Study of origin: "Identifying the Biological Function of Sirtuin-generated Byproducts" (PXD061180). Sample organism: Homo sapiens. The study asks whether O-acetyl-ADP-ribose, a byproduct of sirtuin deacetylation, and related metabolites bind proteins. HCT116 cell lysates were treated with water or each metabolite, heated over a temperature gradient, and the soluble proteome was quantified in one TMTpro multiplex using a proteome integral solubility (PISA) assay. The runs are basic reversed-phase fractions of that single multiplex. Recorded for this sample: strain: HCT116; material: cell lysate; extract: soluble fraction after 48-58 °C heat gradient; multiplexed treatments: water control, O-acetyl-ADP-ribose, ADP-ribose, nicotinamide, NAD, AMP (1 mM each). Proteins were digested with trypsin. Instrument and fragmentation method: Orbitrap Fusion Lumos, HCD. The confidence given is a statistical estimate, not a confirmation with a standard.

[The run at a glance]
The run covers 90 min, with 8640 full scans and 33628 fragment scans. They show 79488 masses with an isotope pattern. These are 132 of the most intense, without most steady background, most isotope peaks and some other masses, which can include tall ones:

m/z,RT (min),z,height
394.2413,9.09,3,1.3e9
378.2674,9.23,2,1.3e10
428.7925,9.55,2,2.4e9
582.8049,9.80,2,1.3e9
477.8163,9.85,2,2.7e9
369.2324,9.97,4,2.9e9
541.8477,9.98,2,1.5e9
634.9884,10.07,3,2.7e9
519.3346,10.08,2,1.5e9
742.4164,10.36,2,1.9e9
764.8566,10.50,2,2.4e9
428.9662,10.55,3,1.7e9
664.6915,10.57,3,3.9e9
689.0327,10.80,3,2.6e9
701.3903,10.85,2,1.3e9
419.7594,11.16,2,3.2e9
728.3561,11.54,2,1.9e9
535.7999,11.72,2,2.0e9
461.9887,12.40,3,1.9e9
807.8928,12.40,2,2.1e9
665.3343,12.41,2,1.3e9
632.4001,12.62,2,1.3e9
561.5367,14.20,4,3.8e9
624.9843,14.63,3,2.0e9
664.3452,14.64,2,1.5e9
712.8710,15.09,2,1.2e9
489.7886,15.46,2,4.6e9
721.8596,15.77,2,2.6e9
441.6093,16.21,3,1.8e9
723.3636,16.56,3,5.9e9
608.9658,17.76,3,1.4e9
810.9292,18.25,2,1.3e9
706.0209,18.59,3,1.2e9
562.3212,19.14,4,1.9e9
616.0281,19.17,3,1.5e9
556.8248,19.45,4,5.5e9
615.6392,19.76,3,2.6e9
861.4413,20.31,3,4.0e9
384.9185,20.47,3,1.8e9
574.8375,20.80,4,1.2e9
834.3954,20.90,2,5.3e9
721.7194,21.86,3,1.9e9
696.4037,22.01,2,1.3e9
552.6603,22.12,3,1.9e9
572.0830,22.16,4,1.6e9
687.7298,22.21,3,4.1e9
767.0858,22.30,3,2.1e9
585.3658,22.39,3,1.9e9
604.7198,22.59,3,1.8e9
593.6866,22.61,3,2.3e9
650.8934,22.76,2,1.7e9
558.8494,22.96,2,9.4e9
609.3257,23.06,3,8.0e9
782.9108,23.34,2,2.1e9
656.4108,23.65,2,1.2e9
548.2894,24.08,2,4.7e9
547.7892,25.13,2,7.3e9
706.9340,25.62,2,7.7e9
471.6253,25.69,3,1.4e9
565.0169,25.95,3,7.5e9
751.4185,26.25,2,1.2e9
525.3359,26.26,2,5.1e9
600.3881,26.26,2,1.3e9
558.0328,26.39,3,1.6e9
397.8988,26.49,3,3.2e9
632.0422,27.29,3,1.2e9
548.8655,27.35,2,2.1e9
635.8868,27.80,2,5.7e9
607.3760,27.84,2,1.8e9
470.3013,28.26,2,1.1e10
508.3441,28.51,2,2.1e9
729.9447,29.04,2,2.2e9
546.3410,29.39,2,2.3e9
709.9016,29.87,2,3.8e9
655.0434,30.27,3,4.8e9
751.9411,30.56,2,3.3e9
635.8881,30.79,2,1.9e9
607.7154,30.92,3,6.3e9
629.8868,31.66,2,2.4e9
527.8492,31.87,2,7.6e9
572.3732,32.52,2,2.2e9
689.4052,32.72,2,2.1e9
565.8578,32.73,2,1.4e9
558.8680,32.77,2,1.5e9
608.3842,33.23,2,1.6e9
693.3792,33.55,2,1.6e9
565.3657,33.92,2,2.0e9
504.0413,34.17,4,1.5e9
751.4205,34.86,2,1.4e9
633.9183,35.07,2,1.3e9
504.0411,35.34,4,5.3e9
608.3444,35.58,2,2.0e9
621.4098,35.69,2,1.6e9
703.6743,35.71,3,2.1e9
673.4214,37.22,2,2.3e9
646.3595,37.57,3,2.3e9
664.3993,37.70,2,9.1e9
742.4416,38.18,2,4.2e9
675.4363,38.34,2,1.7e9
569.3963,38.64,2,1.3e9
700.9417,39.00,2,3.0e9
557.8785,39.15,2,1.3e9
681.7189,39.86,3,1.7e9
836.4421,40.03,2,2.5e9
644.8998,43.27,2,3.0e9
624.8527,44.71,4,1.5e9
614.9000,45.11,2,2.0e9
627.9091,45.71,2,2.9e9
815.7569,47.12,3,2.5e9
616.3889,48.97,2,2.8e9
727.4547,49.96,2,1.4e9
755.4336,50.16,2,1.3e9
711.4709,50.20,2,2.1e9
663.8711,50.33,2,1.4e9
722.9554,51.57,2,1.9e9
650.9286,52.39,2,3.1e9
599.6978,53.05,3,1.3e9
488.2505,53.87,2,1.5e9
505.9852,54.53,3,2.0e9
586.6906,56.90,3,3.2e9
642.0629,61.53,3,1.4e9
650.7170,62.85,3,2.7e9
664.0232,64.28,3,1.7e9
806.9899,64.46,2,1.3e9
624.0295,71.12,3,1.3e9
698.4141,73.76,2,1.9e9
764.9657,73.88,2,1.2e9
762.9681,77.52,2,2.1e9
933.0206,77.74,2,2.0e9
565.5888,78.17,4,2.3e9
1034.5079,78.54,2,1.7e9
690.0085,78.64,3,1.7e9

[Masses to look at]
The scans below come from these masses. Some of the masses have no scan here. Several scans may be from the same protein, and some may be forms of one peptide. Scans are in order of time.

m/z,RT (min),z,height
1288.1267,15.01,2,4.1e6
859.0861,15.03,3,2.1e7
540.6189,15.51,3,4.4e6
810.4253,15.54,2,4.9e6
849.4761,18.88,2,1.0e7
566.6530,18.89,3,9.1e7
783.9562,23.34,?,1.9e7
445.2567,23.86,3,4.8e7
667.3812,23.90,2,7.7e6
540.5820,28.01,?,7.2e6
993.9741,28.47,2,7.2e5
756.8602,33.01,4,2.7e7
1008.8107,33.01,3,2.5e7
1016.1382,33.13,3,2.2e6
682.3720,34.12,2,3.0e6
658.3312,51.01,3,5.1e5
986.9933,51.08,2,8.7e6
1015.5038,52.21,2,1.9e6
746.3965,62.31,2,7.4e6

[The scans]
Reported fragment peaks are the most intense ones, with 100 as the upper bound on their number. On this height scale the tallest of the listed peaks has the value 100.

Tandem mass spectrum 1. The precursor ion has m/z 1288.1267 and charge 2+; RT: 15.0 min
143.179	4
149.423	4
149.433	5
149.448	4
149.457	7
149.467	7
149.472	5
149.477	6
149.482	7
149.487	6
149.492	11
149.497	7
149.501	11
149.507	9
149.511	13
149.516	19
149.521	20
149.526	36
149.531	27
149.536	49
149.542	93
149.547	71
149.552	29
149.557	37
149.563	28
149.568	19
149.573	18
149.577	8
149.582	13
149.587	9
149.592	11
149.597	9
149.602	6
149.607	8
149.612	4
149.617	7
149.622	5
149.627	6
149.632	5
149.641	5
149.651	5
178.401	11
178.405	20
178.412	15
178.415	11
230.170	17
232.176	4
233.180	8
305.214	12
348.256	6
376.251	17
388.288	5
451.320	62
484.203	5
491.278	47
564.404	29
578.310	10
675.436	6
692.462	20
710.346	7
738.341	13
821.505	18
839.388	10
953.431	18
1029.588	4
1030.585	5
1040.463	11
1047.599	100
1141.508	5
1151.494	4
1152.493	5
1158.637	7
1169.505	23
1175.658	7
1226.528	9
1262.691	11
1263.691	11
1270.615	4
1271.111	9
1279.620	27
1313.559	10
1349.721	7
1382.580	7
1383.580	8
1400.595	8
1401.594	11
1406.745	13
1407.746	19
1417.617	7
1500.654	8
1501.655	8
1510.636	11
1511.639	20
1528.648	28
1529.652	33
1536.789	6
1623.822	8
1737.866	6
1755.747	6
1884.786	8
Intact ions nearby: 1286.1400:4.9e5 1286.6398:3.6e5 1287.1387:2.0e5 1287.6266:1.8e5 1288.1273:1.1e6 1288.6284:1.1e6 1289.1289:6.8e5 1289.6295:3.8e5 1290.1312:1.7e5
What each peak is:
  451.320 y_1+
  564.404 y_2+
  692.462 y_3+
  821.505 y_4+
  1047.599 y_6+
  1175.658 y_7+
  1262.691 y_8+
  1349.721 y_9+
  1406.745 y_10+
  376.251 b_1+
  491.278 b_2+
  578.310 b_3+
  738.341 b_4+
  839.388 b_5+
  953.431 b_6+
  1040.463 b_7+
  1169.505 b_8+
  1226.528 b_9+
  1313.559 b_10+
  1400.595 b_11+
  1528.648 b_12+
  675.436 y_3-NH3+
  1029.588 y_6-H2O+
  1158.637 y_7-NH3+
  1151.494 b_8-H2O+
  1382.580 b_11-H2O+
  1510.636 b_12-H2O+
  348.256 a_1+
  710.346 a_4+
  1141.508 a_8+
  1500.654 a_12+
  1279.620 precursor-NH3++
  484.203 internal-QPEE
  305.214 tag ion
  1030.585 y_6-H2O+ iso1
  1152.493 b_8-H2O+ iso1
  1263.691 y_8+ iso1
  1383.580 b_11-H2O+ iso1
  1401.594 b_11+ iso1
  1407.746 y_10+ iso1
  1501.655 a_12+ iso1
  1511.639 b_12-H2O+ iso1
  1529.652 b_12+ iso1
Peptide call: [+304.2071]-ADSC[+57.0215]TNSEGSSQPEEQLK[+304.2071] - secure
Source protein: Transcription factor 20 (TCF20, Q9UGU0)

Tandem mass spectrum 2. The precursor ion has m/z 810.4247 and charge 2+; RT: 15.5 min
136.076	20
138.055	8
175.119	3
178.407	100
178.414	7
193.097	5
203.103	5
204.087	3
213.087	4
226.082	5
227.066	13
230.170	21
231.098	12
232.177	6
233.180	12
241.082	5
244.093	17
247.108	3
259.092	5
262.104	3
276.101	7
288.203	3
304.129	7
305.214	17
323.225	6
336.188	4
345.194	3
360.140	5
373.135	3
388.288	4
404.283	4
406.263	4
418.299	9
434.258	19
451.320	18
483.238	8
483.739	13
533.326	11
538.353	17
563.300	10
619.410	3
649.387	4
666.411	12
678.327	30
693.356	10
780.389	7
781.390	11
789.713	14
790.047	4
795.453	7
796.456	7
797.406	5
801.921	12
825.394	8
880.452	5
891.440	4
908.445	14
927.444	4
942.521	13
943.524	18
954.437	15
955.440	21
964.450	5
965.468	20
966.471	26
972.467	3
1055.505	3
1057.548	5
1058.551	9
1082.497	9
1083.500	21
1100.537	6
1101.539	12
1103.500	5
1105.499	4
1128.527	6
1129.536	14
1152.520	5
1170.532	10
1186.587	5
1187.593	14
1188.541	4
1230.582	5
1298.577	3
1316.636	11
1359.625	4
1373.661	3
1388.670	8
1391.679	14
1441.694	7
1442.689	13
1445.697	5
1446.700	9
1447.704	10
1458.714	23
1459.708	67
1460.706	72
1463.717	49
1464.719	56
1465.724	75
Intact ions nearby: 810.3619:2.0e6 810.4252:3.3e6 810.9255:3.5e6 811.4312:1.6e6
What each peak is:
  451.320 y_1+
  538.353 y_2+
  666.411 y_3+
  795.453 y_4+
  942.521 y_5+
  1057.548 y_6+
  1186.587 y_7+
  434.258 b_1+
  563.300 b_2+
  678.327 b_3+
  825.394 b_4+
  954.437 b_5+
  1082.497 b_6+
  649.387 y_3-NH3+
  406.263 a_1+
  305.214 tag ion
Peptide call: [+304.2071]-EEDFEQSK[+304.2071] - secure
Source protein: Transcription factor 20 (TCF20, Q9UGU0)

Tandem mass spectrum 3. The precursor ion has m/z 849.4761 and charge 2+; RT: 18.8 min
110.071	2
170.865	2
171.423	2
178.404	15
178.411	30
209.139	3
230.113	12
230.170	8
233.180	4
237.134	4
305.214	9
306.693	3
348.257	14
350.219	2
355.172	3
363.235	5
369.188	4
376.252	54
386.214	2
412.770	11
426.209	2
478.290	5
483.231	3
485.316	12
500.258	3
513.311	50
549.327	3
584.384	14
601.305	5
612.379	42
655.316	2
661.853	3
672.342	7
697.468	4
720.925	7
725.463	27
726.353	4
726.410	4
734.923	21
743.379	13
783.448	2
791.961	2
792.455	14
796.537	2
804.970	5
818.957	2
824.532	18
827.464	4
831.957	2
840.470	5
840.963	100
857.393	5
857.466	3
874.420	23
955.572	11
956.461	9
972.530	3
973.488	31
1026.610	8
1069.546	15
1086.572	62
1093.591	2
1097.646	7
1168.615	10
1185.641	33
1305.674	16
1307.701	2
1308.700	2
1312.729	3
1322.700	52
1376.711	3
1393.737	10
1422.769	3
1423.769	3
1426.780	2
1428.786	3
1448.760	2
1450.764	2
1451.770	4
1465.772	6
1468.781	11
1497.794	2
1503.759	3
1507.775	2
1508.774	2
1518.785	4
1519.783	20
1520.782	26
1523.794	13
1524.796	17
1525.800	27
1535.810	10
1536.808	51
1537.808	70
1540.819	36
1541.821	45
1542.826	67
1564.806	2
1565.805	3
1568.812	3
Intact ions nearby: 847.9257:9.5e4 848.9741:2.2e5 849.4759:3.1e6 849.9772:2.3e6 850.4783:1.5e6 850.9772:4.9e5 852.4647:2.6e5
What each peak is:
  230.113 y_2+
  386.214 y_3+
  500.258 y_4+
  601.305 y_5+
  672.342 y_6+
  743.379 y_7+
  874.420 y_8+
  973.488 y_9+
  1086.572 y_10+
  1185.641 y_11+
  1322.700 y_12+
  661.853 y_12++
  376.252 b_1+
  513.311 b_2+
  612.379 b_3+
  725.463 b_4+
  824.532 b_5+
  955.572 b_6+
  478.290 b_6++
  1026.610 b_7+
  1097.646 b_8+
  549.327 b_8++
  1312.729 b_10+
  734.923 b_11++
  783.448 b_12++
  369.188 y_3-NH3+
  483.231 y_4-NH3+
  655.316 y_6-NH3+
  726.353 y_7-NH3+
  857.393 y_8-NH3+
  956.461 y_9-NH3+
  1069.546 y_10-NH3+
  1168.615 y_11-NH3+
  1305.674 y_12-NH3+
  726.410 b_11-NH3++
  348.257 a_1+
  485.316 a_2+
  584.384 a_3+
  697.468 a_4+
  796.537 a_5+
  840.470 precursor-H2O++
  840.963 precursor-NH3++
  209.139 internal-HV-CO
  237.134 internal-HV
  350.219 internal-HVI
  110.071 imm(H)
  305.214 tag ion
Peptide call: [+304.2071]-AHVIVMAATNRPN - secure
Source protein: Transitional endoplasmic reticulum ATPase (VCP, P55072)

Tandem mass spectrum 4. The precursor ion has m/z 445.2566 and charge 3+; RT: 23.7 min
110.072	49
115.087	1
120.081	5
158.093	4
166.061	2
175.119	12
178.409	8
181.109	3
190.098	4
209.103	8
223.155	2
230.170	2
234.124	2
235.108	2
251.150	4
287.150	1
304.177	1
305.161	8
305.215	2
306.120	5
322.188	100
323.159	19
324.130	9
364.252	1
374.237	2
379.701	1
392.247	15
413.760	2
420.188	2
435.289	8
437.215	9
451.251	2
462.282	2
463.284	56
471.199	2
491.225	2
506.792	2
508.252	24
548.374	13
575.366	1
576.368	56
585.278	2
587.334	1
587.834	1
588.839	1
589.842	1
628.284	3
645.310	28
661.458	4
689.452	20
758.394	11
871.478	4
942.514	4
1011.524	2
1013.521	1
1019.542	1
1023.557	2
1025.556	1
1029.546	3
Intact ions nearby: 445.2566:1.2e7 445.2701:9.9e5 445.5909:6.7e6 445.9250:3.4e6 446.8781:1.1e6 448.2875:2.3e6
What each peak is:
  175.119 y_1+
  322.188 y_2+
  437.215 y_3+
  508.252 y_4+
  645.310 y_5+
  323.159 y_5++
  758.394 y_6+
  379.701 y_6++
  871.478 y_7+
  942.514 y_8+
  392.247 b_1+
  463.284 b_2+
  576.368 b_3+
  689.452 b_4+
  413.760 b_5++
  506.792 b_7++
  158.093 y_1-NH3+
  304.177 y_2-H2O+
  305.161 y_2-NH3+
  420.188 y_3-NH3+
  491.225 y_4-NH3+
  628.284 y_5-NH3+
  364.252 a_1+
  435.289 a_2+
  548.374 a_3+
  661.458 a_4+
  181.109 internal-HA-CO
  209.103 internal-HA
  223.155 internal-LH-CO
  251.150 internal-LH
  324.130 internal-HAD
  471.199 internal-HADF
  110.072 imm(H)
  120.081 imm(F)
  305.215 tag ion
Peptide call: [+304.2071]-SALLHADFR - secure
Source protein: tRNA (guanine(26)-N(2))-dimethyltransferase (TRMT1, Q9NXH9)

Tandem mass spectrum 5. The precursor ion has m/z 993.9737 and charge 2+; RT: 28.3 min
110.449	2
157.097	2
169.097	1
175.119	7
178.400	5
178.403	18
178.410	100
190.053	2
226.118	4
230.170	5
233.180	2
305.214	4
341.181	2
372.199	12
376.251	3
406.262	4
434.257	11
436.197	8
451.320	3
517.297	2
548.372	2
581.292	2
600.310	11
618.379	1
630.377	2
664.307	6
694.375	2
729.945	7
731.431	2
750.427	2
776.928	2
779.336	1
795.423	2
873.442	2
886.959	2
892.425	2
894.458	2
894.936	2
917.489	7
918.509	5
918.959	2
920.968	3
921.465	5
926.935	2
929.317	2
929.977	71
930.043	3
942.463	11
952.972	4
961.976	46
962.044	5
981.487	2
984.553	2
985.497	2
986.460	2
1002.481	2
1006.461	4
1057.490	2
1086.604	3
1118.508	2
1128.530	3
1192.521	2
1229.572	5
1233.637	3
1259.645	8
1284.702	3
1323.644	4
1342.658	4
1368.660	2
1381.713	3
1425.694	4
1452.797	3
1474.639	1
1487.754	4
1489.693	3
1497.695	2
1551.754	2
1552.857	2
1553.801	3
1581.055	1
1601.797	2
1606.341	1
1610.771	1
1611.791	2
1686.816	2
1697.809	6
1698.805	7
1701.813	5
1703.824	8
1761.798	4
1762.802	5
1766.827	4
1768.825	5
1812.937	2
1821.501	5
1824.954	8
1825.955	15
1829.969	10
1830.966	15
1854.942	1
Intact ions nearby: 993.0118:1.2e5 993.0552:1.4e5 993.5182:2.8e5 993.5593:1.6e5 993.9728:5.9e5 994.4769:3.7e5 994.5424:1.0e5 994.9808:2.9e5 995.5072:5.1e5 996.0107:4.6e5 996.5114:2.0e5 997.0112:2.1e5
What each peak is:
  175.119 y_1+
  436.197 y_3+
  664.307 y_5+
  779.336 y_6+
  892.425 y_7+
  1006.461 y_8+
  1192.521 y_10+
  434.257 b_1+
  581.292 b_2+
  694.375 b_3+
  795.423 b_4+
  981.487 b_6+
  1323.644 b_9+
  1551.754 b_11+
  372.199 y_3-CH4SO+
  600.310 y_5-CH4SO+
  942.463 y_8-CH4SO+
  1057.490 y_9-CH4SO+
  1128.530 y_10-CH4SO+
  1229.572 y_11-CH4SO+
  1342.658 y_12-CH4SO+
  1489.693 y_13-CH4SO+
  517.297 b_2-CH4SO+
  630.377 b_3-CH4SO+
  917.489 b_6-CH4SO+
  1259.645 b_9-CH4SO+
  1487.754 b_11-CH4SO+
  1601.797 b_12-CH4SO+
  406.262 a_1+
  961.976 precursor-CH4SO++
  305.214 tag ion
Peptide call: [+304.2071]-EM[+15.9949]LTADNLDIDNM[+15.9949]R - probable
Source protein: Pseudouridylate synthase 7 homolog (PUS7, Q96PZ0)

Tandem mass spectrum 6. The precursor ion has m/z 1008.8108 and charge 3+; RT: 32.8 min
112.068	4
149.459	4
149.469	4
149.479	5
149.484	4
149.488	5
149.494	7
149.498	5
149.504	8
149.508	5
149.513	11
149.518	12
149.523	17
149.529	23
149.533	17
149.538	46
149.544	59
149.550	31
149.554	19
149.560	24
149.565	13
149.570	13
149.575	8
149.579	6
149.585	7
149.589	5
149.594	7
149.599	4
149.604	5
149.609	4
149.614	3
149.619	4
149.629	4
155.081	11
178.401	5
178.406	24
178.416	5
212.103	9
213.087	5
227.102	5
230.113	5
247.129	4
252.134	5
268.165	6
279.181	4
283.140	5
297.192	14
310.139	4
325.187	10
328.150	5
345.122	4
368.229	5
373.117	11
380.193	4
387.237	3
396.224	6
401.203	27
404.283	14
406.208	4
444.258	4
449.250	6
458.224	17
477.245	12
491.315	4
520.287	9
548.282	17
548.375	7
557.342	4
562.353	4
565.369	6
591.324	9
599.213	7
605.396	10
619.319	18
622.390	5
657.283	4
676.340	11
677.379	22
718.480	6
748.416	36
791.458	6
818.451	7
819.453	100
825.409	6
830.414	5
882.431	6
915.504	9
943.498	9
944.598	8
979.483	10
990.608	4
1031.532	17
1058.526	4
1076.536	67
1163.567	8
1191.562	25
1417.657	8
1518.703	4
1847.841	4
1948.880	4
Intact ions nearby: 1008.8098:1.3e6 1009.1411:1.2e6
What each peak is:
  247.129 y_2+
  401.203 y_4+
  458.224 y_5+
  825.409 y_10+
  882.431 y_11+
  979.483 y_12+
  1076.536 y_13+
  404.283 b_1+
  491.315 b_2+
  562.353 b_3+
  677.379 b_4+
  748.416 b_5+
  819.453 b_6+
  1031.532 b_8+
  1191.562 b_9+
  1417.657 b_11+
  1518.703 b_12+
  1847.841 b_15+
  1948.880 b_16+
  1058.526 y_13-H2O+
  791.458 a_6+
  1163.567 a_9+
  212.103 internal-GPG
  252.134 internal-PPG
  268.165 internal-PGI
  283.140 internal-GPGA
  310.139 internal-PET-H2O
  325.187 internal-GPGI
  328.150 internal-PET
  373.117 internal-PDC[+57.0215]
  380.193 internal-PGPGA
  406.208 internal-PPGPG
  477.245 internal-PPGPGA
  599.213 internal-PDC[+57.0215]PE
  657.283 internal-PETSNQ
Peptide call: [+304.2071]-VSADAAPDC[+57.0215]PETSNQTPPGPGAAAGPGID - secure
Source protein: tRNA (guanine(26)-N(2))-dimethyltransferase (TRMT1, Q9NXH9)

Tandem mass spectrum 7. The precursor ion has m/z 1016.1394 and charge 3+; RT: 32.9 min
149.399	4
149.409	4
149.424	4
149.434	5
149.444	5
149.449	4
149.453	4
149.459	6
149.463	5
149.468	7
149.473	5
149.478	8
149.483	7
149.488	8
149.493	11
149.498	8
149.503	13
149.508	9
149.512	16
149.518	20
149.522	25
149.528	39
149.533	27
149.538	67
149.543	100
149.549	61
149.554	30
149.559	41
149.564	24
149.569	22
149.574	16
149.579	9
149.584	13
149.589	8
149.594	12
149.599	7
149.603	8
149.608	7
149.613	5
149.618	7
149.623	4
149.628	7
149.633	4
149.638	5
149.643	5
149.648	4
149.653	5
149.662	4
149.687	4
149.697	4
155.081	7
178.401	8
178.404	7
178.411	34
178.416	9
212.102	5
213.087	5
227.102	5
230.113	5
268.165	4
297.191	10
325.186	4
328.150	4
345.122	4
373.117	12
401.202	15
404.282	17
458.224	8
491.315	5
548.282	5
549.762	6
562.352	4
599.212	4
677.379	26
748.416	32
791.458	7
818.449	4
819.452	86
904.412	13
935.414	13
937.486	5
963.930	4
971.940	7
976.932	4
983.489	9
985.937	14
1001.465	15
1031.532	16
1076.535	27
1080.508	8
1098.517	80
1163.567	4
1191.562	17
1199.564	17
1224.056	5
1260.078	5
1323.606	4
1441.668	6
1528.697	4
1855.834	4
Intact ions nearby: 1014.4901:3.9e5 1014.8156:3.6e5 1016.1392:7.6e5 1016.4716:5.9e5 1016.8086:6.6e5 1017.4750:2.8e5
What each peak is: no assignments
Peptide call: unidentified

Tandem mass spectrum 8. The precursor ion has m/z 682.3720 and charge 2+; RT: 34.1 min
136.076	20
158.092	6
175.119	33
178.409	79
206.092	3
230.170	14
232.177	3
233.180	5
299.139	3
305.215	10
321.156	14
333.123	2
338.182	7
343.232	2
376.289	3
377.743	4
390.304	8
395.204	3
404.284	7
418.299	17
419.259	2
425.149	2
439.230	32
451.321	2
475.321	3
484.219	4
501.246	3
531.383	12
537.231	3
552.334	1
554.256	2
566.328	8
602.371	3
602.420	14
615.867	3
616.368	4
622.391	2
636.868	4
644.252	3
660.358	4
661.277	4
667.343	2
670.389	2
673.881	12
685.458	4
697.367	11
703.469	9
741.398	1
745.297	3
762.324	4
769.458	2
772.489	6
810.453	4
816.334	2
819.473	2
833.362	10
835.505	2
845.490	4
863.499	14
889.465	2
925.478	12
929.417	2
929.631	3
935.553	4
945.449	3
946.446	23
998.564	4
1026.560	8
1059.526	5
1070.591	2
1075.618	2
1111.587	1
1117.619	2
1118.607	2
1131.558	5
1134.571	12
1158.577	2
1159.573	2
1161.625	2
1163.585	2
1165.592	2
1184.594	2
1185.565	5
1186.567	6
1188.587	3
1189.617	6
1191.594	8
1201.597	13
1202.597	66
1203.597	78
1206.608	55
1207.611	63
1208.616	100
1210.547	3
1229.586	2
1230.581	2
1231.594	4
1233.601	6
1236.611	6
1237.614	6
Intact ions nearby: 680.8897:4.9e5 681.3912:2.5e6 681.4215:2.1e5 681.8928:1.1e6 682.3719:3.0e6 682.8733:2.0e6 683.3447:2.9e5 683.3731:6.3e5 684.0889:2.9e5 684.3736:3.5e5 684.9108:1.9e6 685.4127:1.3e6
What each peak is:
  175.119 y_1+
  338.182 y_2+
  501.246 y_3+
  661.277 y_4+
  762.324 y_5+
  833.362 y_6+
  946.446 y_7+
  418.299 b_1+
  531.383 b_2+
  602.420 b_3+
  703.469 b_4+
  863.499 b_5+
  1026.560 b_6+
  1189.617 b_7+
  158.092 y_1-NH3+
  321.156 y_2-NH3+
  484.219 y_3-NH3+
  644.252 y_4-NH3+
  745.297 y_5-NH3+
  816.334 y_6-NH3+
  929.417 y_7-NH3+
  685.458 b_4-H2O+
  845.490 b_5-H2O+
  390.304 a_1+
  835.505 a_5+
  998.564 a_6+
  1161.625 a_7+
  333.123 internal-ATC[+57.0215]
  425.149 internal-TC[+57.0215]Y
  136.076 imm(Y)
  305.215 tag ion
Peptide call: [+304.2071]-LLATC[+57.0215]YYR - secure
Source protein: Cell division cycle protein 27 homolog (CDC27, P30260)

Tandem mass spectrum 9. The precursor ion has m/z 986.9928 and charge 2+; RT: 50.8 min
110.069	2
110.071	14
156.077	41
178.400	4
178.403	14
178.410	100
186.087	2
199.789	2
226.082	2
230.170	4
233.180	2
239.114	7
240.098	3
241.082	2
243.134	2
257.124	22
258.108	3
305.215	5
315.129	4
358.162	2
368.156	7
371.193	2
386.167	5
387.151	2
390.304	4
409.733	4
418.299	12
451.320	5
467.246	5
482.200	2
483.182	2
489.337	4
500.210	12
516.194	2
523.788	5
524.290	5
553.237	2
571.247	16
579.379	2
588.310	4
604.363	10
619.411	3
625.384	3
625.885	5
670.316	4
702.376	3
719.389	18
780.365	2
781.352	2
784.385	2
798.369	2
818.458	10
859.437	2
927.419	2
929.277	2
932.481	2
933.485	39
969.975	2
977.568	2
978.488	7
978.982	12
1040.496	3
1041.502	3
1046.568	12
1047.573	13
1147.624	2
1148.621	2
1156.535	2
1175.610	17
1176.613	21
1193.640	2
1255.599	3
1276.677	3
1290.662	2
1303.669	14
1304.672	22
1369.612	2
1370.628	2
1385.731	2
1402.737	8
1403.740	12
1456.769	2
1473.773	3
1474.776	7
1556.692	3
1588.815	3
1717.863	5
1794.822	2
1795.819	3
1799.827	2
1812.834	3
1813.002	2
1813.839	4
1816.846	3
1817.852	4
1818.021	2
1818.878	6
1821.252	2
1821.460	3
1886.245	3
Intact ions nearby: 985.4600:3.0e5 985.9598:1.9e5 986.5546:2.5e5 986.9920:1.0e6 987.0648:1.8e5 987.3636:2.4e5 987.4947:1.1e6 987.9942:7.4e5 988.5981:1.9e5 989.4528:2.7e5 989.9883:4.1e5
What each peak is:
  156.077 y_1+
  257.124 y_2+
  386.167 y_3+
  500.210 y_4+
  571.247 y_5+
  670.316 y_6+
  798.369 y_7+
  927.419 y_8+
  1040.496 y_9+
  1369.612 y_12+
  418.299 b_1+
  489.337 b_2+
  604.363 b_3+
  719.389 b_4+
  818.458 b_5+
  933.485 b_6+
  1046.568 b_7+
  1175.610 b_8+
  1303.669 b_9+
  1402.737 b_10+
  1473.773 b_11+
  239.114 y_2-H2O+
  368.156 y_3-H2O+
  482.200 y_4-H2O+
  483.182 y_4-NH3+
  553.237 y_5-H2O+
  780.365 y_7-H2O+
  781.352 y_7-NH3+
  390.304 a_1+
  1147.624 a_8+
  978.488 precursor-NH3++
  186.087 internal-AN
  240.098 internal-EQ-H2O
  243.134 internal-LE
  258.108 internal-EQ
  315.129 internal-ANE
  358.162 internal-DLE
  371.193 internal-LEQ
  110.071 imm(H)
  305.215 tag ion
  978.982 precursor-NH3++ iso1
  1041.502 y_9+ iso1
  1047.573 b_7+ iso1
  1148.621 a_8+ iso1
  1176.613 b_8+ iso1
  1304.672 b_9+ iso1
  1403.740 b_10+ iso1
Peptide call: [+304.2071]-LADDVDLEQVANETH - secure
Source protein: Transitional endoplasmic reticulum ATPase (VCP, P55072)

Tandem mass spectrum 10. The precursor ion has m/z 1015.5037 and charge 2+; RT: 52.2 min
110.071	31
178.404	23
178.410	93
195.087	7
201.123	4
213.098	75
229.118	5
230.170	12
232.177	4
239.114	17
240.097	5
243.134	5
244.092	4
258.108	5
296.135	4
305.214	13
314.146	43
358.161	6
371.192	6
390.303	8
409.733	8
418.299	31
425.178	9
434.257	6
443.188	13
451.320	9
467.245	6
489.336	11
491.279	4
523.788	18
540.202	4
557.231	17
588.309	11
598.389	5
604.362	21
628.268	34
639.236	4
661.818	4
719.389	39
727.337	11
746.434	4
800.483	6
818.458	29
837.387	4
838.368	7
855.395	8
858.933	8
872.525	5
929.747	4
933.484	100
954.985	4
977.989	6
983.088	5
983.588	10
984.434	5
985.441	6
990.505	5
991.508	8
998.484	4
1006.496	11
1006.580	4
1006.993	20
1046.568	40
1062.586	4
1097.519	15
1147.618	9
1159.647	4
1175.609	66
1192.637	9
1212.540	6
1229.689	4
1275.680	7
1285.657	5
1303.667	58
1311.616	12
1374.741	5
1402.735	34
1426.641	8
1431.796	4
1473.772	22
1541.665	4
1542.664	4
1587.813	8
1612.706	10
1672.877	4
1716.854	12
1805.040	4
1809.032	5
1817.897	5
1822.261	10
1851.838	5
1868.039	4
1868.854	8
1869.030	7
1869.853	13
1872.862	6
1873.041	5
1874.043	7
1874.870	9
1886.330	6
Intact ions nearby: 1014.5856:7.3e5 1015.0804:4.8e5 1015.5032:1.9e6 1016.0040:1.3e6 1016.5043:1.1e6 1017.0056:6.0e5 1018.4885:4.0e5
Relative to scan 9, the neutral mass is about 57.02 Da heavier. The peaks in common include that scan's b_4+, b_5+, b_6+, b_7+, b_8+, b_9+, b_10+ and b_11+. Shifted by that mass: that scan's y_1+ to 213.098 (y_2+ here), y_2+ to 314.146 (y_3+ here), y_3+ to 443.188 (y_4+ here), y_4+ to 557.231 (y_5+ here), y_5+ to 628.268 (y_6+ here).
What each peak is:
  213.098 y_2+
  314.146 y_3+
  443.188 y_4+
  557.231 y_5+
  628.268 y_6+
  727.337 y_7+
  855.395 y_8+
  984.434 y_9+
  1097.519 y_10+
  1212.540 y_11+
  1311.616 y_12+
  1426.641 y_13+
  1541.665 y_14+
  1612.706 y_15+
  418.299 b_1+
  489.336 b_2+
  604.362 b_3+
  719.389 b_4+
  818.458 b_5+
  933.484 b_6+
  1046.568 b_7+
  1175.609 b_8+
  1303.667 b_9+
  1402.735 b_10+
  1473.772 b_11+
  1587.813 b_12+
  1716.854 b_13+
  1817.897 b_14+
  977.989 b_15++
  195.087 y_2-H2O+
  296.135 y_3-H2O+
  425.178 y_4-H2O+
  540.202 y_5-NH3+
  837.387 y_8-H2O+
  838.368 y_8-NH3+
  1285.657 b_9-H2O+
  390.303 a_1+
  1147.618 a_8+
  1275.680 a_9+
  1374.741 a_10+
  1006.496 precursor-H2O++
  1006.993 precursor-NH3++
  201.123 internal-DL-CO
  229.118 internal-DL
  239.114 internal-TH
  240.097 internal-EQ-H2O
  243.134 internal-LE
  244.092 internal-NE
  258.108 internal-EQ
  358.161 internal-DLE
  371.192 internal-LEQ
  110.071 imm(H)
  305.214 tag ion
  1542.664 y_14+ iso1
Peptide call: [+304.2071]-LADDVDLEQVANETHG - secure
Source protein: Transitional endoplasmic reticulum ATPase (VCP, P55072)

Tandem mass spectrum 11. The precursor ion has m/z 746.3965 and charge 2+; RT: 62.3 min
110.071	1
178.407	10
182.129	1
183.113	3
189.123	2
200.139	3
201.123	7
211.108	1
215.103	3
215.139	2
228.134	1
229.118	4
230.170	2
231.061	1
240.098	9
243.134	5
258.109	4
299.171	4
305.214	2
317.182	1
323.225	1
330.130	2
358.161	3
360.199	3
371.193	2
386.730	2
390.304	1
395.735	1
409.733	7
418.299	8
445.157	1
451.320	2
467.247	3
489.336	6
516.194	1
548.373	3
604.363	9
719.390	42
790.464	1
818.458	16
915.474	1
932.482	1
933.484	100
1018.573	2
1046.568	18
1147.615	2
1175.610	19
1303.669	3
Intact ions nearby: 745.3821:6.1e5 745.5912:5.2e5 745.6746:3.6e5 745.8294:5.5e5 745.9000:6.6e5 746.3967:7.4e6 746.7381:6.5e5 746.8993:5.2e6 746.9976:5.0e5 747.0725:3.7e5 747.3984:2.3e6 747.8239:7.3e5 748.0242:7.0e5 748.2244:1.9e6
Relative to scan 9, this peptide measures about 481.19 Da lighter. The peaks in common include scan 9's b_2+, b_3+, b_4+, b_5+, b_6+, b_7+, b_8+ and b_9+. Moved by the same mass: scan 9's y_6+ to 189.123 (y_2+ here), y_7+ to 317.182 (y_3+ here).
What each peak is:
  189.123 y_2+
  317.182 y_3+
  418.299 b_1+
  489.336 b_2+
  604.363 b_3+
  719.390 b_4+
  818.458 b_5+
  933.484 b_6+
  1046.568 b_7+
  1175.610 b_8+
  1303.669 b_9+
  299.171 y_3-H2O+
  915.474 b_6-H2O+
  390.304 a_1+
  790.464 a_5+
  1018.573 a_7+
  1147.615 a_8+
  200.139 internal-QV-CO
  201.123 internal-DL-CO
  215.103 internal-DV
  215.139 internal-LE-CO
  228.134 internal-QV
  229.118 internal-DL
  231.061 internal-DD
  240.098 internal-EQ-H2O
  243.134 internal-LE
  258.109 internal-EQ
  330.130 internal-DDV
  358.161 internal-DLE
  371.193 internal-LEQ
  445.157 internal-DDVD
  305.214 tag ion
Peptide call: [+304.2071]-LADDVDLEQVA - secure
Source protein: Transitional endoplasmic reticulum ATPase (VCP, P55072)

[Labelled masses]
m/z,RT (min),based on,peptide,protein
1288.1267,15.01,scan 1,[+304.2071]-ADSC[+57.0215]TNSEGSSQPEEQLK[+304.2071],TCF20
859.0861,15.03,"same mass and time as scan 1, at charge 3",[+304.2071]-ADSC[+57.0215]TNSEGSSQPEEQLK[+304.2071],TCF20
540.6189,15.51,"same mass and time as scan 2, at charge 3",[+304.2071]-EEDFEQSK[+304.2071],TCF20
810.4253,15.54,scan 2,[+304.2071]-EEDFEQSK[+304.2071],TCF20
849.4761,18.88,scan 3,[+304.2071]-AHVIVMAATNRPN,VCP
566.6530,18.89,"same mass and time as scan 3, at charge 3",[+304.2071]-AHVIVMAATNRPN,VCP
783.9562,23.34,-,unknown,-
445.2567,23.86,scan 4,[+304.2071]-SALLHADFR,TRMT1
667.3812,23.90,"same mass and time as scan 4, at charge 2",[+304.2071]-SALLHADFR,TRMT1
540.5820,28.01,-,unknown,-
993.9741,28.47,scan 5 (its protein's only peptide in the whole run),[+304.2071]-EM[+15.9949]LTADNLDIDNM[+15.9949]R,PUS7 (rests on one peptide)
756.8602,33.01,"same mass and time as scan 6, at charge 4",[+304.2071]-VSADAAPDC[+57.0215]PETSNQTPPGPGAAAGPGID,TRMT1
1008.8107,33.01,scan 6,[+304.2071]-VSADAAPDC[+57.0215]PETSNQTPPGPGAAAGPGID,TRMT1
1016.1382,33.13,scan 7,unknown,-
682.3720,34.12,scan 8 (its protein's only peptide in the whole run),[+304.2071]-LLATC[+57.0215]YYR,CDC27 (rests on one peptide)
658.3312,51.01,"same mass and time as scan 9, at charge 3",[+304.2071]-LADDVDLEQVANETH,VCP
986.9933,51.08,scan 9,[+304.2071]-LADDVDLEQVANETH,VCP
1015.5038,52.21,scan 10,[+304.2071]-LADDVDLEQVANETHG,VCP
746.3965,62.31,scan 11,[+304.2071]-LADDVDLEQVA,VCP

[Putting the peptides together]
- Scans 1 and 2: 2 peptides of Transcription factor 20 (TCF20, Q9UGU0). These scans cover residues 495-512 and 930-937 of its 1960 residues.
- Scans 3, 9, 10 and 11: 4 peptides of Transitional endoplasmic reticulum ATPase (VCP, P55072). These scans cover residues 339-351 and 390-405 of its 806 residues.
- Scans 4 and 6: 2 peptides of tRNA (guanine(26)-N(2))-dimethyltransferase (TRMT1, Q9NXH9). These scans cover residues 467-475 and 631-659 of its 659 residues.